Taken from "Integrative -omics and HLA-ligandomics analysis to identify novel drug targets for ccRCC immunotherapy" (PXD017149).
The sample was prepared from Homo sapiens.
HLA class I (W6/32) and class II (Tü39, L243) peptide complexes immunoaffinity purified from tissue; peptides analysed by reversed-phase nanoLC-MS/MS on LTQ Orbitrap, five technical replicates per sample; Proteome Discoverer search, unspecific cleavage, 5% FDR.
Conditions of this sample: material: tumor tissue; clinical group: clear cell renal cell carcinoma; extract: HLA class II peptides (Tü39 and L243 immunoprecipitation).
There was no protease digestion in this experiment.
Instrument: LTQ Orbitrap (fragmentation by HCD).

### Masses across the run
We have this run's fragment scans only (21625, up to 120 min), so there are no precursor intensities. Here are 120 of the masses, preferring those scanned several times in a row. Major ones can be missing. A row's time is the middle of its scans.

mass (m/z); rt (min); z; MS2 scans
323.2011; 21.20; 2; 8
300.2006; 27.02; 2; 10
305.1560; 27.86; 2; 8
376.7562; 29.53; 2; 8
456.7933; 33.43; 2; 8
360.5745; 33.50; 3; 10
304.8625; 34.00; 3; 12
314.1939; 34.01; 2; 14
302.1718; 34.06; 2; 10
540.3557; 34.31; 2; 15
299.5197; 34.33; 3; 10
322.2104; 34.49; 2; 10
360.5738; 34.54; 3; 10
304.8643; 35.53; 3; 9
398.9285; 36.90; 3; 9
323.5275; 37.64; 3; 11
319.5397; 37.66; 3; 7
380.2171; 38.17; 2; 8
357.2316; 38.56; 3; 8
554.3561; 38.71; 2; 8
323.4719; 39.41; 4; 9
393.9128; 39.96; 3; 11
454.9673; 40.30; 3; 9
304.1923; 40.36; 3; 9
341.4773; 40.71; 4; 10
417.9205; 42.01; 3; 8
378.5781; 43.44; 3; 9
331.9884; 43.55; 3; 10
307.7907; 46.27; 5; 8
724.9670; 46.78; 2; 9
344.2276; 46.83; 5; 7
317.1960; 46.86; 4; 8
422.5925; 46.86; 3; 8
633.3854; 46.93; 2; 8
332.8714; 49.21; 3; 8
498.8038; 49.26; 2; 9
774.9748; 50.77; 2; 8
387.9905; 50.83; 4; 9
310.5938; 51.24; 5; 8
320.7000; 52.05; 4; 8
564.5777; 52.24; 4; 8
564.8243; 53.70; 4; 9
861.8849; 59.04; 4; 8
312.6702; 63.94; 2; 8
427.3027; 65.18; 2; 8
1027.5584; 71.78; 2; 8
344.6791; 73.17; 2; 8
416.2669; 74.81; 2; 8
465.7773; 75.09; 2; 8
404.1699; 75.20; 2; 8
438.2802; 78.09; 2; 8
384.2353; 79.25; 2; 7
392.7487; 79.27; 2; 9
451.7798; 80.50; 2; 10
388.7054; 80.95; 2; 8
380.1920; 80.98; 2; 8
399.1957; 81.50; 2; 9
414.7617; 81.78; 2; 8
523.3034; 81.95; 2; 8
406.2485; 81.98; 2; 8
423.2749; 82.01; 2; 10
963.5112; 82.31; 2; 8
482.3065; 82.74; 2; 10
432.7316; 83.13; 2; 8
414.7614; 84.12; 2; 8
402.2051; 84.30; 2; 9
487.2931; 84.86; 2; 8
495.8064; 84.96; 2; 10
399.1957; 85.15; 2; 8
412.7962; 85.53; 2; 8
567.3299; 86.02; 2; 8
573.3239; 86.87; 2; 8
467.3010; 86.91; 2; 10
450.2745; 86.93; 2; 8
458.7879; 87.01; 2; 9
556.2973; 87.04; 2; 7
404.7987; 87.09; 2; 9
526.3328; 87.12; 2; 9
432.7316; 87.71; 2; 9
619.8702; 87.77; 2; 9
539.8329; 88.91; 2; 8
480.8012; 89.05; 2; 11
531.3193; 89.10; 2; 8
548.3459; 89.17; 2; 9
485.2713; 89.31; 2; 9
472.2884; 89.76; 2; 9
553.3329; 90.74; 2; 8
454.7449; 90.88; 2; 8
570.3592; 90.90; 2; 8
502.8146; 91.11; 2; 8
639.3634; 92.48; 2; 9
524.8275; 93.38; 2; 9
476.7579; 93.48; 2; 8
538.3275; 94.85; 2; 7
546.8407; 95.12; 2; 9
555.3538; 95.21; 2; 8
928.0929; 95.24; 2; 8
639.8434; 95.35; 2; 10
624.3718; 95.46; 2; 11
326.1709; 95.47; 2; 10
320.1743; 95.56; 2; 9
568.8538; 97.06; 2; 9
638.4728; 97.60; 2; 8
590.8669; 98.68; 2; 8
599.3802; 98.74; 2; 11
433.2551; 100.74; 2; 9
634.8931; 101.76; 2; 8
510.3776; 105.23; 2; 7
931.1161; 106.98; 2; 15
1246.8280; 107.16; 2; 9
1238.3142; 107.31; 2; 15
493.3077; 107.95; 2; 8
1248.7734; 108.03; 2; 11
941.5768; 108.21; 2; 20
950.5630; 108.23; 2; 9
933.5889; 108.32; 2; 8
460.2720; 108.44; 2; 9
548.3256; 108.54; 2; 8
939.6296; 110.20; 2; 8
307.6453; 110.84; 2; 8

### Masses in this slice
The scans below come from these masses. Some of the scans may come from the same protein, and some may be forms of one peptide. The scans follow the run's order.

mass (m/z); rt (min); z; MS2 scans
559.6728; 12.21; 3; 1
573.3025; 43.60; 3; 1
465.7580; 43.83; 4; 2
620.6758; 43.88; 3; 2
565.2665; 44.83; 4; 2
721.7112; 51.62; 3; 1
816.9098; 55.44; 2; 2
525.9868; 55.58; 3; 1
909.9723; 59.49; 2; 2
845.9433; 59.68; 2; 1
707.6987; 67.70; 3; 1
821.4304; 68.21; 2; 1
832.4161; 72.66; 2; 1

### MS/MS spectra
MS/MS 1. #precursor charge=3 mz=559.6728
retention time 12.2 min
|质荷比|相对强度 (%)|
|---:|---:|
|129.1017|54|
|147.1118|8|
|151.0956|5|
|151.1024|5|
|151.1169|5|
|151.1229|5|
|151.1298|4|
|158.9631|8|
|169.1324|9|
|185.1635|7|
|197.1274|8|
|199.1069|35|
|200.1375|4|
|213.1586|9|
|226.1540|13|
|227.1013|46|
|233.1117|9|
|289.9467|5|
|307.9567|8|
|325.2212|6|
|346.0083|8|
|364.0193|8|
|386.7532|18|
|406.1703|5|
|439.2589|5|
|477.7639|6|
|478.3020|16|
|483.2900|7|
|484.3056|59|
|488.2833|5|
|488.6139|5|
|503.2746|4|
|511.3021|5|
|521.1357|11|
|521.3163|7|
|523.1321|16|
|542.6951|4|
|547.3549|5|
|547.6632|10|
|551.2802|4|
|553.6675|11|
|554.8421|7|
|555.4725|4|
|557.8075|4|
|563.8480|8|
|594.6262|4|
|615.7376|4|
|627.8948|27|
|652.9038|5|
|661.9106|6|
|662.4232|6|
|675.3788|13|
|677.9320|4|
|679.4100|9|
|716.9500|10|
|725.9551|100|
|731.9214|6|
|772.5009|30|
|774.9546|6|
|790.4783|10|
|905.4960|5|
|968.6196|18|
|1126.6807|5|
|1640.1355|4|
Proposed peptide: PEPVKSAPVPKKGSKK [99%]
Assignments:
  129.10 y1-H2O
  147.11 y1
  169.13 internal PV-CO
  197.13 internal PV
  199.11 a2
  226.15 internal PK
  227.10 b2
  325.22 internal PVK
  386.75 y7²⁺
  483.29 internal PVKSA
  484.31 y14³⁺
  547.35 y5
  553.67 prec-H2O³⁺
  554.84 y11-H2O²⁺
  563.85 y11²⁺
  627.89 y12²⁺
  716.95 y14-H2O²⁺
  725.96 y14²⁺
  772.50 y7
  790.48 y15²⁺
  905.50 b9
  968.62 y9
  1126.68 y11

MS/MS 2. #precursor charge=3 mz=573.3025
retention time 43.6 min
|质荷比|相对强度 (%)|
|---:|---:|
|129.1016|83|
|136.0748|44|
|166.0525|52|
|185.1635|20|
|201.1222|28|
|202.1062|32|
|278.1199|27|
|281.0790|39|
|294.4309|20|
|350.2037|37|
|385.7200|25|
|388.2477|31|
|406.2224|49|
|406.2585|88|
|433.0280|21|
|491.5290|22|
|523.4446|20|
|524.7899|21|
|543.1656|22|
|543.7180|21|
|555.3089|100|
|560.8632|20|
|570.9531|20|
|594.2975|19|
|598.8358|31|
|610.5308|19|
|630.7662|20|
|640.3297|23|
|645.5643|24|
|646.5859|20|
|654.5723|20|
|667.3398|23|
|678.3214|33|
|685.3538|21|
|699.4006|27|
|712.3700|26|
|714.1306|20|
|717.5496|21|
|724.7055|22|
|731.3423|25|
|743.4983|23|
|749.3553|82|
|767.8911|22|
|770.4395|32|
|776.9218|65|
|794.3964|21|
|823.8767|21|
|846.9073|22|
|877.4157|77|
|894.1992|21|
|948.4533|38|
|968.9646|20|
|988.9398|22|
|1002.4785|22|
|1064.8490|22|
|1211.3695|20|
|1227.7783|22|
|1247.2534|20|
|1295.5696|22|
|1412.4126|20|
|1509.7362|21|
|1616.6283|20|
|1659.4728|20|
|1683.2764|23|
Proposed peptide: LSKELQAAQARLGADM(ox) [99%]
Assignments:
  166.05 y1
  201.12 b2
  281.08 y2
  350.20 b6²⁺
  385.72 b7²⁺
  598.84 b11²⁺
  678.32 y6
  685.35 y7-CH4SO
  699.40 b6
  731.34 y7-H2O
  749.36 y7
  770.44 b7
  776.92 b15²⁺
  794.40 y15-NH3²⁺
  877.42 y8
  948.45 y9

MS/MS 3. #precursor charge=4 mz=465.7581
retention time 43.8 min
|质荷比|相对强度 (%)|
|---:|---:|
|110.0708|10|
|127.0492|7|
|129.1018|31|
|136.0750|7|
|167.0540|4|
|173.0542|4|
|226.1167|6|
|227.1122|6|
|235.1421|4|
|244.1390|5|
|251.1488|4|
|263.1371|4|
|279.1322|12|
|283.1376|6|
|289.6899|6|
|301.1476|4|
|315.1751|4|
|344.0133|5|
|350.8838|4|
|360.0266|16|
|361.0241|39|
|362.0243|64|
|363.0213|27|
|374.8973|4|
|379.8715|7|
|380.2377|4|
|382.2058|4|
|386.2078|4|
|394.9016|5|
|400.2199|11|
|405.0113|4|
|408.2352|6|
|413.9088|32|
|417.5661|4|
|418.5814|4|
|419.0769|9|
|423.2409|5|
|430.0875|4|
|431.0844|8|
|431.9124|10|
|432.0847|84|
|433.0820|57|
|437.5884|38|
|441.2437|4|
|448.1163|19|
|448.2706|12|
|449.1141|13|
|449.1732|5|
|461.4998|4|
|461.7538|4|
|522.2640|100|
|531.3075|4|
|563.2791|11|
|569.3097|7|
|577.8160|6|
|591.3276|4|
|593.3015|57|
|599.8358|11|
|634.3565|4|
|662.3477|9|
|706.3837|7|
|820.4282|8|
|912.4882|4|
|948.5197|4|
Proposed peptide: GDKVYVHLKNLASRPY [99%]
Assignments:
  110.07 immonium H
  136.08 immonium Y
  173.05 b2
  279.13 y2
  283.14 b3-H2O
  301.15 b3
  315.18 internal ASR
  382.21 b4-H2O
  400.22 b4
  423.24 b11³⁺
  461.50 prec-NH3⁴⁺
  461.75 prec-NH3⁴⁺ 13C
  522.26 y4
  531.31 y9²⁺
  563.28 b5
  577.82 b10²⁺
  591.33 y10-NH3²⁺
  593.30 y5
  599.84 y10²⁺
  634.36 b11²⁺
  662.35 b6
  706.38 y6
  820.43 y7
  912.49 b8
  948.52 y8

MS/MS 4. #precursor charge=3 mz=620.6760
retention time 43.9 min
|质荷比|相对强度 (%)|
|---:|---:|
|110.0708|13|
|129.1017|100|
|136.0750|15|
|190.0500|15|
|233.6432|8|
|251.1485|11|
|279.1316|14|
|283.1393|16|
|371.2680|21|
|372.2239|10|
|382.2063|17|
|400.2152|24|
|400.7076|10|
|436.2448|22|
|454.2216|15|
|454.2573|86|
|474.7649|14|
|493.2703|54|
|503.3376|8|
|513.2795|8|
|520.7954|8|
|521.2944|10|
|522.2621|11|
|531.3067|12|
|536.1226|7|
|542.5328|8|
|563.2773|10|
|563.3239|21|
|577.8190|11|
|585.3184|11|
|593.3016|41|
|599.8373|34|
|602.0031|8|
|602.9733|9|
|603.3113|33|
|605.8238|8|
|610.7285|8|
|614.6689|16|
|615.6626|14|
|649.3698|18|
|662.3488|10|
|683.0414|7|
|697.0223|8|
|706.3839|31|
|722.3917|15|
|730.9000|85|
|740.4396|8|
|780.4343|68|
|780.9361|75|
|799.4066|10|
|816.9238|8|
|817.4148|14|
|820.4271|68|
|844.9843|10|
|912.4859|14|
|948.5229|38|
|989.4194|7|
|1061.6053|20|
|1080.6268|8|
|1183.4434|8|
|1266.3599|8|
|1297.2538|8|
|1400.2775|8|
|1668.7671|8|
The same neutral mass as scan 3, in a different charge state and at about the same time. The peaks in common include scan 3's y2, y4, y5, y6, y7, y8, y9²⁺ and y10²⁺.
Proposed peptide: GDKVYVHLKNLASRPY [99%]
Assignments:
  110.07 immonium H
  136.08 immonium Y
  251.15 internal HL
  279.13 y2
  283.14 b3-H2O
  372.22 a4
  382.21 b4-H2O
  400.22 b4
  474.76 y8²⁺
  513.28 internal YVHL
  520.80 b9²⁺
  521.29 b9²⁺ 13C
  522.26 y4
  531.31 y9²⁺
  563.28 b5
  563.32 y14³⁺
  577.82 b10²⁺
  593.30 y5
  599.84 y10²⁺
  614.67 prec-H2O³⁺
  649.37 y11²⁺
  662.35 b6
  706.38 y6
  722.39 y12-NH3²⁺
  730.90 y12²⁺
  780.43 y13²⁺
  780.94 y13²⁺ 13C
  799.41 b7
  820.43 y7
  912.49 b8
  948.52 y8
  1061.61 y9

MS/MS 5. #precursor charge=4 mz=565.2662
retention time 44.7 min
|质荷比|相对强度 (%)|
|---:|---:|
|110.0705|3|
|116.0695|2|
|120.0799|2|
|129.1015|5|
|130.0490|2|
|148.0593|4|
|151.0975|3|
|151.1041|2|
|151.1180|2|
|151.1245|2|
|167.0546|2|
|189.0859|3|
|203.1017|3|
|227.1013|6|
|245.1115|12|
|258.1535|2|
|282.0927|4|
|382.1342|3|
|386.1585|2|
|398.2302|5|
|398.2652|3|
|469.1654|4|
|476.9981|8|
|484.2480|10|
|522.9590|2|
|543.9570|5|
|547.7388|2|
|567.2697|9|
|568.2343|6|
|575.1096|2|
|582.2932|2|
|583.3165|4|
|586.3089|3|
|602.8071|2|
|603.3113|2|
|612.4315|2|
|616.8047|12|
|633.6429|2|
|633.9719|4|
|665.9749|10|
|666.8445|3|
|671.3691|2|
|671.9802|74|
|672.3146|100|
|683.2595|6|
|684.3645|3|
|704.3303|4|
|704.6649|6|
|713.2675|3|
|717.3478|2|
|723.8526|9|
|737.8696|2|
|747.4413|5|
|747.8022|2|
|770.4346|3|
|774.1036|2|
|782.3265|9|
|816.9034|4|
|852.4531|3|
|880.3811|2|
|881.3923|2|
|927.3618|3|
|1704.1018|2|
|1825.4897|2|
Proposed peptide: ENKENGSVGVKNSMENGRPPD [45%]
Assignments:
  484.25 y4
  672.31 b6
  737.87 b14²⁺

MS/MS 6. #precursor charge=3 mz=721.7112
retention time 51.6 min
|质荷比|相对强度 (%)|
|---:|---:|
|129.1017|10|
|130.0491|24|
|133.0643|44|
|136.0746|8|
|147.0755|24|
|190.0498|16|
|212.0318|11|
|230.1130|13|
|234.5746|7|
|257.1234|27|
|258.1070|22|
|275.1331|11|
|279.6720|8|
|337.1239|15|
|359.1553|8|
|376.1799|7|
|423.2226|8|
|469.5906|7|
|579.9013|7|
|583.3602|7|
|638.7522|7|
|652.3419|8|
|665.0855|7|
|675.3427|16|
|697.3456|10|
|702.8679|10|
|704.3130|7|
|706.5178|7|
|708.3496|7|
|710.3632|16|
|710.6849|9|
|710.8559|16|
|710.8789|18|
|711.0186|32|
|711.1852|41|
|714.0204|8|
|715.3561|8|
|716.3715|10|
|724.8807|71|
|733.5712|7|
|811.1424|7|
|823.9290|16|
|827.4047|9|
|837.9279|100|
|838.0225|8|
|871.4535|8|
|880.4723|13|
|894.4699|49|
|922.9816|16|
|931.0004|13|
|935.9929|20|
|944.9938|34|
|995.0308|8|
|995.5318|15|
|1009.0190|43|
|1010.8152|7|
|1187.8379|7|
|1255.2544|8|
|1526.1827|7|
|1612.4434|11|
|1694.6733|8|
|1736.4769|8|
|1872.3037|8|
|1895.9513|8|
Proposed peptide: TSRGSQQYRALTVPELTQQ [90%]
Assignments:
  130.05 y1-NH3
  136.07 immonium Y
  147.08 y1
  230.11 internal TQ
  257.12 y2-H2O
  258.11 y2-NH3
  275.13 y2
  359.16 y3-NH3
  376.18 y3
  675.34 b12²⁺
  697.35 y6-H2O
  715.36 y6
  716.37 b13-NH3²⁺
  724.88 b13²⁺
  837.93 b15²⁺
  894.47 b16²⁺
  935.99 b17-H2O²⁺
  944.99 b17²⁺
  1009.02 b18²⁺

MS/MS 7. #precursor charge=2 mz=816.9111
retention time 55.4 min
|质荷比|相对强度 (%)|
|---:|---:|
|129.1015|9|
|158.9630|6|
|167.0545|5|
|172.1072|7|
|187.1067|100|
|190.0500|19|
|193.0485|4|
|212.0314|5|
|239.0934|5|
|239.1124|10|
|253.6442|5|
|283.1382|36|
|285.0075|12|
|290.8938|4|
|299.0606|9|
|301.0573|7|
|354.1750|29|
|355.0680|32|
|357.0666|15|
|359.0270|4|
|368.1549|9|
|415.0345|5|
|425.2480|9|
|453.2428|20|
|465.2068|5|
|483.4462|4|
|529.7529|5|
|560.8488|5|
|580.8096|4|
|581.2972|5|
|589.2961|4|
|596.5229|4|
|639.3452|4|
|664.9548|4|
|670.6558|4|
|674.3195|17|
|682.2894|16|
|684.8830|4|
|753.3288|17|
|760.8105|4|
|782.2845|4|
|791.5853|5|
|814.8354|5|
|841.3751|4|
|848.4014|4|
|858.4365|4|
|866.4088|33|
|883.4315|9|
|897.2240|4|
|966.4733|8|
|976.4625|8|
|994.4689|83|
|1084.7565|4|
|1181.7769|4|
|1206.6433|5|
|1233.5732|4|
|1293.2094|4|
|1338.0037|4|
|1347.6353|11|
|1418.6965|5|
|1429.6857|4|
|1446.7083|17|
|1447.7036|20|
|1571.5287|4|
Proposed peptide: THEWQALQPGQAVPA [99%]
Assignments:
  187.11 y2
  239.11 b2
  283.14 internal QPG
  354.18 internal PGQA
  368.15 b3
  453.24 internal PGQAV
  639.35 y7
  674.32 b12²⁺
  682.29 b5
  753.33 b6
  848.40 b7-H2O
  866.41 b7
  966.47 a8
  976.46 b8-H2O
  994.47 b8
  1347.64 b12
  1418.70 a13
  1429.69 b13-NH3
  1446.71 b13
  1447.70 b13 13C

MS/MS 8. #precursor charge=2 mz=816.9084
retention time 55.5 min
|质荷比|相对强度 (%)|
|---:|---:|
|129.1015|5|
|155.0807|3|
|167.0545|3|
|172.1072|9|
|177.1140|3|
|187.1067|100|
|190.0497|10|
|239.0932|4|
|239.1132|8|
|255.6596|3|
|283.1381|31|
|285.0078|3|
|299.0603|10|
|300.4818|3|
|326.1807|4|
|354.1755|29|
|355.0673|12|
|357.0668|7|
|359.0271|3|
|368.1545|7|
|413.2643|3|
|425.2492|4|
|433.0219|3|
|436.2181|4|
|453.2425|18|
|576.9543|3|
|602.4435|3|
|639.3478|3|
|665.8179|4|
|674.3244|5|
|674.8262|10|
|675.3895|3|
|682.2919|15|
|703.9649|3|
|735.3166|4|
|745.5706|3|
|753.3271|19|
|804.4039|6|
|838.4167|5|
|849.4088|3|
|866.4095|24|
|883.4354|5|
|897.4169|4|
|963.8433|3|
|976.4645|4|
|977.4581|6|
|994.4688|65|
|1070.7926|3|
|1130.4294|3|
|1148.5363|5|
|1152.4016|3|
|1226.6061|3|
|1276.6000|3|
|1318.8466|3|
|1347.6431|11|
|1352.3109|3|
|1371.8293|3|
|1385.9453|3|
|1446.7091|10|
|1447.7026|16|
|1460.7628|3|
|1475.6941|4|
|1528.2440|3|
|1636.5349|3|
Same precursor as scan 7 and at about the same time. Recurring here: scan 7's b6, b7, b8, b12, b12²⁺, b13, y2 and y7.
Proposed peptide: THEWQALQPGQAVPA [99%]
Assignments:
  155.08 internal PG
  187.11 y2
  239.11 b2
  283.14 internal QPG
  354.18 internal PGQA
  368.15 b3
  453.24 internal PGQAV
  639.35 y7
  674.32 b12²⁺
  682.29 b5
  735.32 b6-H2O
  753.33 b6
  838.42 a7
  866.41 b7
  976.46 b8-H2O
  994.47 b8
  1148.54 b10
  1276.60 b11
  1347.64 b12
  1446.71 b13
  1447.70 b13 13C

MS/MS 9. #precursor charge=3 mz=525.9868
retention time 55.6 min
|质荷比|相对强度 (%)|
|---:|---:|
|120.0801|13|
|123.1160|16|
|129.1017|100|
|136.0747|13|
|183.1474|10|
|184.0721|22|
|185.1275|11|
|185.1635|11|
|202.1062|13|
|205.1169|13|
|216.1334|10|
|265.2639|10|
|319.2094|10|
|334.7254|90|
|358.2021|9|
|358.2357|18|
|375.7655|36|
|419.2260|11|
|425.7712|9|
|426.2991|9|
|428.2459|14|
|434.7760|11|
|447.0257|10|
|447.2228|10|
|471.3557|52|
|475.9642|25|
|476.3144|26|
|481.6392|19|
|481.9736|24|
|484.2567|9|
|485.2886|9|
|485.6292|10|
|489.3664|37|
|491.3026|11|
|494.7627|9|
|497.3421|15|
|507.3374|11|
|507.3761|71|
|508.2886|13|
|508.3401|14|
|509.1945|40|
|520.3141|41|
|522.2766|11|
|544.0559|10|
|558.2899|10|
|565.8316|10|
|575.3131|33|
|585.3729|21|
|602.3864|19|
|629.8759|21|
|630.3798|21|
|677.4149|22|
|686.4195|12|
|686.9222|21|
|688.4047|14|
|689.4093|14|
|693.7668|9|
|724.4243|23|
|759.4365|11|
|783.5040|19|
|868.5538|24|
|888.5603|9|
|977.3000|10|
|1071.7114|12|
Proposed peptide: KALDFIASKGVKLVS [98%]
Assignments:
  120.08 immonium F
  205.12 y2
  419.23 internal FIAS
  428.25 b4
  447.22 internal ALDF
  520.31 prec-NH3³⁺
  558.29 b5-NH3
  565.83 b11²⁺
  575.31 b5
  602.39 y6
  629.88 b12²⁺
  630.38 b12²⁺ 13C
  677.41 b13-H2O²⁺
  686.42 b13²⁺
  688.40 b6
  724.42 y14²⁺
  759.44 b7
  888.56 y9

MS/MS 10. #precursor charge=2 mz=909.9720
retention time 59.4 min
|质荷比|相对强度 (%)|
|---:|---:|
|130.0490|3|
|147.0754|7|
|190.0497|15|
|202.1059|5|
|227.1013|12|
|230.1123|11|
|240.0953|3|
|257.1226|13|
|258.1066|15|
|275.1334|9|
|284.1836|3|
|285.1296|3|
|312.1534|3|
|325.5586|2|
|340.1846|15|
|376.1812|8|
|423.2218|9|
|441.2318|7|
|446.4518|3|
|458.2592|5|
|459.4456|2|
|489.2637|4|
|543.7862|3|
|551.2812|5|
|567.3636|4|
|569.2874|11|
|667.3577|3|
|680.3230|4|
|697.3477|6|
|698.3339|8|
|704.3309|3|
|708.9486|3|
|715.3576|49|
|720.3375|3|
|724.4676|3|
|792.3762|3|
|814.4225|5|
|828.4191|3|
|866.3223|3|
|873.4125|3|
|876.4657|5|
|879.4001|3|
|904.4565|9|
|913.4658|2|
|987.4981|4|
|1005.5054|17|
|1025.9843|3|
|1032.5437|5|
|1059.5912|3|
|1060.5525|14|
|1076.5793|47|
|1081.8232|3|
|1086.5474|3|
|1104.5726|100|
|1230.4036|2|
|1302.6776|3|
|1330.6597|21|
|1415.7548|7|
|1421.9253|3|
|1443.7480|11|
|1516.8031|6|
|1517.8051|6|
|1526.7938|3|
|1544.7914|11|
Relative to scan 6, this peptide measures about 344.18 Da lighter. The peaks in common include that scan's y1, y2, y3 and y6.
Proposed peptide: GSQQYRALTVPELTQQ [99%]
Assignments:
  130.05 y1-NH3
  147.08 y1
  227.10 internal PE
  230.11 internal TQ
  257.12 y2-H2O
  258.11 y2-NH3
  275.13 y2
  340.18 internal PEL
  376.18 y3
  441.23 internal PELT
  489.26 y4
  543.79 b10-H2O²⁺
  569.29 internal PELTQ
  697.35 y6-H2O
  698.33 y6-NH3
  715.36 y6
  720.34 b6
  814.42 y7
  828.42 b15-NH3²⁺
  876.47 a8
  904.46 b8
  987.50 b9-H2O
  1005.51 b9
  1076.58 a10
  1104.57 b10
  1302.68 a12
  1330.66 b12
  1415.75 a13
  1443.75 b13
  1516.80 a14
  1517.81 a14 13C
  1526.79 b14-H2O
  1544.79 b14

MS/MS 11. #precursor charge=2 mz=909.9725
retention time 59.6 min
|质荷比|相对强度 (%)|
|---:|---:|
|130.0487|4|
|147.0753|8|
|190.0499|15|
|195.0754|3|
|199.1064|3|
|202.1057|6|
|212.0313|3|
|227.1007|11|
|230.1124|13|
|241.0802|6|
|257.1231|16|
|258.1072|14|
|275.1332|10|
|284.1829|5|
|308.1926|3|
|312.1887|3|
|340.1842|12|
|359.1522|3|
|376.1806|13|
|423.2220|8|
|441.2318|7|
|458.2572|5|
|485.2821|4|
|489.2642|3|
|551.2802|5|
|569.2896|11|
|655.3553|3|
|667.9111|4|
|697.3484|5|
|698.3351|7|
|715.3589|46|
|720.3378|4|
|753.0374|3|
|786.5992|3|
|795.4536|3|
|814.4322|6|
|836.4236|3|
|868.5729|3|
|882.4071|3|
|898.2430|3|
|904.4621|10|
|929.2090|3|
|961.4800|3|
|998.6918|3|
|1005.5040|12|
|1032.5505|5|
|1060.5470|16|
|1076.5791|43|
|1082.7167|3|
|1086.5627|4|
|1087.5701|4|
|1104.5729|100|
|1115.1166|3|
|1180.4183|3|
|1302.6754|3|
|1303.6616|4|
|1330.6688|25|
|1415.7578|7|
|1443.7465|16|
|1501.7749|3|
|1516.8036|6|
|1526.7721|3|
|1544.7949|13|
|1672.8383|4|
Same precursor as scan 10 and at about the same time. Recurring here: scan 10's b13, b14, y1, y2, y3, y4, y6 and y7.
Proposed peptide: GSQQYRALTVPELTQQ [99%]
Assignments:
  130.05 y1-NH3
  147.08 y1
  199.11 internal PE-CO
  227.10 internal PE
  230.11 internal TQ
  257.12 y2-H2O
  258.11 y2-NH3
  275.13 y2
  340.18 internal PEL
  359.15 y3-NH3
  376.18 y3
  441.23 internal PELT
  489.26 y4
  569.29 internal PELTQ
  697.35 y6-H2O
  698.34 y6-NH3
  715.36 y6
  720.34 b6
  814.43 y7
  904.46 b8
  1005.50 b9
  1076.58 a10
  1086.56 b10-H2O
  1087.57 b10-H2O 13C
  1104.57 b10
  1302.68 a12
  1303.66 a12 13C
  1330.67 b12
  1415.76 a13
  1443.75 b13
  1516.80 a14
  1544.79 b14

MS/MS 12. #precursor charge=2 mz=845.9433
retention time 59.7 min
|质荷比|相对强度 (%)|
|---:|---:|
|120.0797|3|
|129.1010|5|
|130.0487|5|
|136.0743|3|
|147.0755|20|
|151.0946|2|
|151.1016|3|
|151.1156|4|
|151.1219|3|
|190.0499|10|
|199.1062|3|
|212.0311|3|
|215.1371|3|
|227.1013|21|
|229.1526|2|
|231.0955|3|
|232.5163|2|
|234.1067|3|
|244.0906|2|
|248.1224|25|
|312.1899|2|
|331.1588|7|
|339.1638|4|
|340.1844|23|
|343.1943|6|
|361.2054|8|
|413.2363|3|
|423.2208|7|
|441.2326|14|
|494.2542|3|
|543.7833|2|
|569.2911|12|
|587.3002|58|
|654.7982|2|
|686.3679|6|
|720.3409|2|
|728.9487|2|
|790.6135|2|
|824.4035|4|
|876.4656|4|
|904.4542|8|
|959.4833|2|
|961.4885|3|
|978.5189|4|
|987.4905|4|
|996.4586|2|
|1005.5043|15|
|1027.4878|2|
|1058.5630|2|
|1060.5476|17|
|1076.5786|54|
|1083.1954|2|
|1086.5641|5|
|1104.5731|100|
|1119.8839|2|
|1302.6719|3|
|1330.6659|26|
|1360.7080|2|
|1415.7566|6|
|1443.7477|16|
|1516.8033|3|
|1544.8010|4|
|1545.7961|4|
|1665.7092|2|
Compared with scan 10, the neutral mass is about 128.06 Da lighter. Shared peaks include scan 10's b6, b8, b9, b10, b12, b13, b14 and y1. Moved by the same mass: scan 10's y3 to 248.12 (y2 here), y4 to 361.21 (y3 here), y6 to 587.30 (y5 here), y7 to 686.37 (y6 here).
Proposed peptide: GSQQYRALTVPELTQ [99%]
Assignments:
  130.05 y1-NH3
  136.07 immonium Y
  147.08 y1
  199.11 internal PE-CO
  215.14 internal LT
  227.10 internal PE
  231.10 y2-NH3
  248.12 y2
  340.18 internal PEL
  343.19 y3-H2O
  361.21 y3
  441.23 internal PELT
  494.25 b9-H2O²⁺
  543.78 b10-H2O²⁺
  569.29 y5-H2O
  587.30 y5
  686.37 y6
  720.34 b6
  876.47 a8
  904.45 b8
  987.49 b9-H2O
  1005.50 b9
  1076.58 a10
  1086.56 b10-H2O
  1104.57 b10
  1302.67 a12
  1330.67 b12
  1415.76 a13
  1443.75 b13
  1516.80 a14
  1544.80 b14
  1545.80 b14 13C

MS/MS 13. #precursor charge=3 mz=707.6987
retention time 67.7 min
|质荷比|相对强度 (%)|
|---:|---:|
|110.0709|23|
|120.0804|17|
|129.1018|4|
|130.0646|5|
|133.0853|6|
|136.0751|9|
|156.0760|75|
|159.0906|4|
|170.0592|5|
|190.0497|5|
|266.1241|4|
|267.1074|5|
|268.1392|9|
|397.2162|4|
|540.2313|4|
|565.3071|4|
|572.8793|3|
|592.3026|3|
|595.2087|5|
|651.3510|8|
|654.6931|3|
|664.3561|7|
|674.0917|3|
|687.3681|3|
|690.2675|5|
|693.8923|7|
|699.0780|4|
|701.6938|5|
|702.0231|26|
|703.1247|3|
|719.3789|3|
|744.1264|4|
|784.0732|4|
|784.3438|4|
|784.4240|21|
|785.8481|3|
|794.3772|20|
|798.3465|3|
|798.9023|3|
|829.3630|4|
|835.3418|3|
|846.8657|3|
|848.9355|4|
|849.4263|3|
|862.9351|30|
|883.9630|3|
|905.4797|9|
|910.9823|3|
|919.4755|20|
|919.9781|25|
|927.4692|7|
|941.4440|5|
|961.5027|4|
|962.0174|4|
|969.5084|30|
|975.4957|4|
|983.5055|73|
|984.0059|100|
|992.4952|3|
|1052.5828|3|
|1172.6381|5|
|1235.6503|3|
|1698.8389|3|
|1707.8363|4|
Proposed peptide: (pyro)-QRSPLNDFQVLRGTELQH [99%]
Assignments:
  110.07 immonium H
  120.08 immonium F
  156.08 y1
  266.12 y2-H2O
  267.11 y2-NH3
  268.14 b2
  397.22 y3
  565.31 b5
  664.36 y11²⁺
  701.69 prec-H2O³⁺
  702.02 prec-NH3³⁺
  719.38 b12²⁺
  794.38 b7
  862.94 b15²⁺
  883.96 y15²⁺
  919.48 b16²⁺
  919.98 b16²⁺ 13C
  927.47 y16²⁺
  941.44 b8
  983.51 b17²⁺
  984.01 b17²⁺ 13C
  1052.58 y9
  1707.84 b15-NH3

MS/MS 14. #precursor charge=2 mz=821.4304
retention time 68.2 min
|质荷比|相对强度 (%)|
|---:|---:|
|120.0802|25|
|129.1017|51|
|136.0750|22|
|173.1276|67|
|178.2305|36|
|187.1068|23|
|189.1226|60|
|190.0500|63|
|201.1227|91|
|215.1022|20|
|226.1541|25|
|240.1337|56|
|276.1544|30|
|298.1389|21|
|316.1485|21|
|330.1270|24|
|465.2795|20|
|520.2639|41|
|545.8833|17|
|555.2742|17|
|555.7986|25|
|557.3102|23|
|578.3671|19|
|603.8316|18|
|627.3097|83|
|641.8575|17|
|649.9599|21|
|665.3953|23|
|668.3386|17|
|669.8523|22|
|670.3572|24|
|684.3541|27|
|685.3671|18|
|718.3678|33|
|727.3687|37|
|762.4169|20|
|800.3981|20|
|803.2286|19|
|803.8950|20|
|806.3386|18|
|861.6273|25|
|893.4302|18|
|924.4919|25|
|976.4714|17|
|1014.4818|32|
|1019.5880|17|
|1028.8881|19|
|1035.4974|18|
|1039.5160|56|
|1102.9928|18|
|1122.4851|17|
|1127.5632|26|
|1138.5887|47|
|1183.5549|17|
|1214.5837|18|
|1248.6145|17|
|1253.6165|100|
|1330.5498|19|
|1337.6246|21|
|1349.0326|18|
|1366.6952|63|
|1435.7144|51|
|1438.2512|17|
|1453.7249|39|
Proposed peptide: (pyro)-QKPKISMQDVDLSLG [99%]
Assignments:
  173.13 internal IS-CO
  187.11 internal DV-CO
  189.12 y2
  201.12 internal IS
  215.10 internal DV
  226.15 internal KP
  240.13 b2
  276.15 y3
  298.14 internal DLS-H2O
  316.15 internal DLS
  330.13 internal DVD
  465.28 b4
  520.26 b9²⁺
  557.31 internal PKISM
  578.37 b5
  627.31 b11²⁺
  665.40 b6
  685.37 internal PKISMQ
  727.37 b13²⁺
  924.49 b8
  1039.52 b9
  1138.59 b10
  1253.62 b11
  1366.70 b12
  1435.71 b13-H2O
  1453.72 b13

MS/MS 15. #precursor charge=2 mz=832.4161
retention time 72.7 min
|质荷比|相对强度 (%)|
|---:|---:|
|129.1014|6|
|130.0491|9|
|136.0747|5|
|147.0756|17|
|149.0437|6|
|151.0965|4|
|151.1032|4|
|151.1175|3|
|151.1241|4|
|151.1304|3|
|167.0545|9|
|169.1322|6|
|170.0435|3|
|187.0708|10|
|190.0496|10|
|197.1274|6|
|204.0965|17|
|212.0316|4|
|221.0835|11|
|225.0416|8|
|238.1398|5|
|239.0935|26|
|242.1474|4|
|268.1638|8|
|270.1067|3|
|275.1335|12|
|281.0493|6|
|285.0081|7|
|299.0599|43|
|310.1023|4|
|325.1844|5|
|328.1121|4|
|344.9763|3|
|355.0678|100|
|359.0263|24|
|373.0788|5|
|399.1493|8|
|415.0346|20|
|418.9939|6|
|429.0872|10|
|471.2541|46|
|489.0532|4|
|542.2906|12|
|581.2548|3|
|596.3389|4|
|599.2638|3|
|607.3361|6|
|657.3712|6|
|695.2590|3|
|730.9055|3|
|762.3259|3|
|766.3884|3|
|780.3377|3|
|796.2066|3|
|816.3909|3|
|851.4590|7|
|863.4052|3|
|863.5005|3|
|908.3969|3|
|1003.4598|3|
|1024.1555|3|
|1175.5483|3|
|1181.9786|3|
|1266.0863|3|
Proposed peptide: EDTAYSLQLTAPVAGQ [90%]
Assignments:
  130.05 y1-NH3
  136.07 immonium Y
  147.08 y1
  187.07 y2-NH3
  204.10 y2
  268.16 internal APV
  275.13 y3
  325.18 internal PVAG
  328.11 b3-H2O
  399.15 b4-H2O
  471.25 y5
  542.29 y6
  762.33 b7-H2O
  780.34 b7
  908.40 b8
  1003.46 b9-H2O
  1175.55 b11-H2O

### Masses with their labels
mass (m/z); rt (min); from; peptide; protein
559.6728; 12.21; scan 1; PEPVKSAPVPKKGSKK; H2BC14
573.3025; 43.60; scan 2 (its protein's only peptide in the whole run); LSKELQAAQARLGADM(ox); APOE (rests on one peptide)
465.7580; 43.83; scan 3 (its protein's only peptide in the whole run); GDKVYVHLKNLASRPY; CP (rests on one peptide)
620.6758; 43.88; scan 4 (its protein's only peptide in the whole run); GDKVYVHLKNLASRPY; CP (rests on one peptide)
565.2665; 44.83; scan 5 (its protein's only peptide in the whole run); ENKENGSVGVKNSMENGRPPD (only a guess); SAMD13, if the peptide is right (rests on one peptide)
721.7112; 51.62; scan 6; TSRGSQQYRALTVPELTQQ; TUBB4A (or a close relative)
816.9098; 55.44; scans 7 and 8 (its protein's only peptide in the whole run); THEWQALQPGQAVPA; SIL1 (rests on one peptide)
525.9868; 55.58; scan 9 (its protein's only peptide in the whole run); KALDFIASKGVKLVS; ACTN1 (or a close relative) (rests on one peptide)
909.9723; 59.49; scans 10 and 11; GSQQYRALTVPELTQQ; TUBB4A (or a close relative)
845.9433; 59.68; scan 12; GSQQYRALTVPELTQ; TUBB4A (or a close relative)
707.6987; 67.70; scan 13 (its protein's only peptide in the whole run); (pyro)-QRSPLNDFQVLRGTELQH; MST1 (rests on one peptide)
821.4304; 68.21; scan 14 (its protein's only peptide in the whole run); (pyro)-QKPKISMQDVDLSLG; AHNAK (rests on one peptide)
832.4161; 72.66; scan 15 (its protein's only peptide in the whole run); EDTAYSLQLTAPVAGQ; ANGPTL4 (rests on one peptide)

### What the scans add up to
- Scans 6, 10, 11 and 12: 3 peptides of Tubulin beta-4A chain (TUBB4A, P04350). These scans cover residues 274-292 of its 444 residues. Each could also come from a close relative.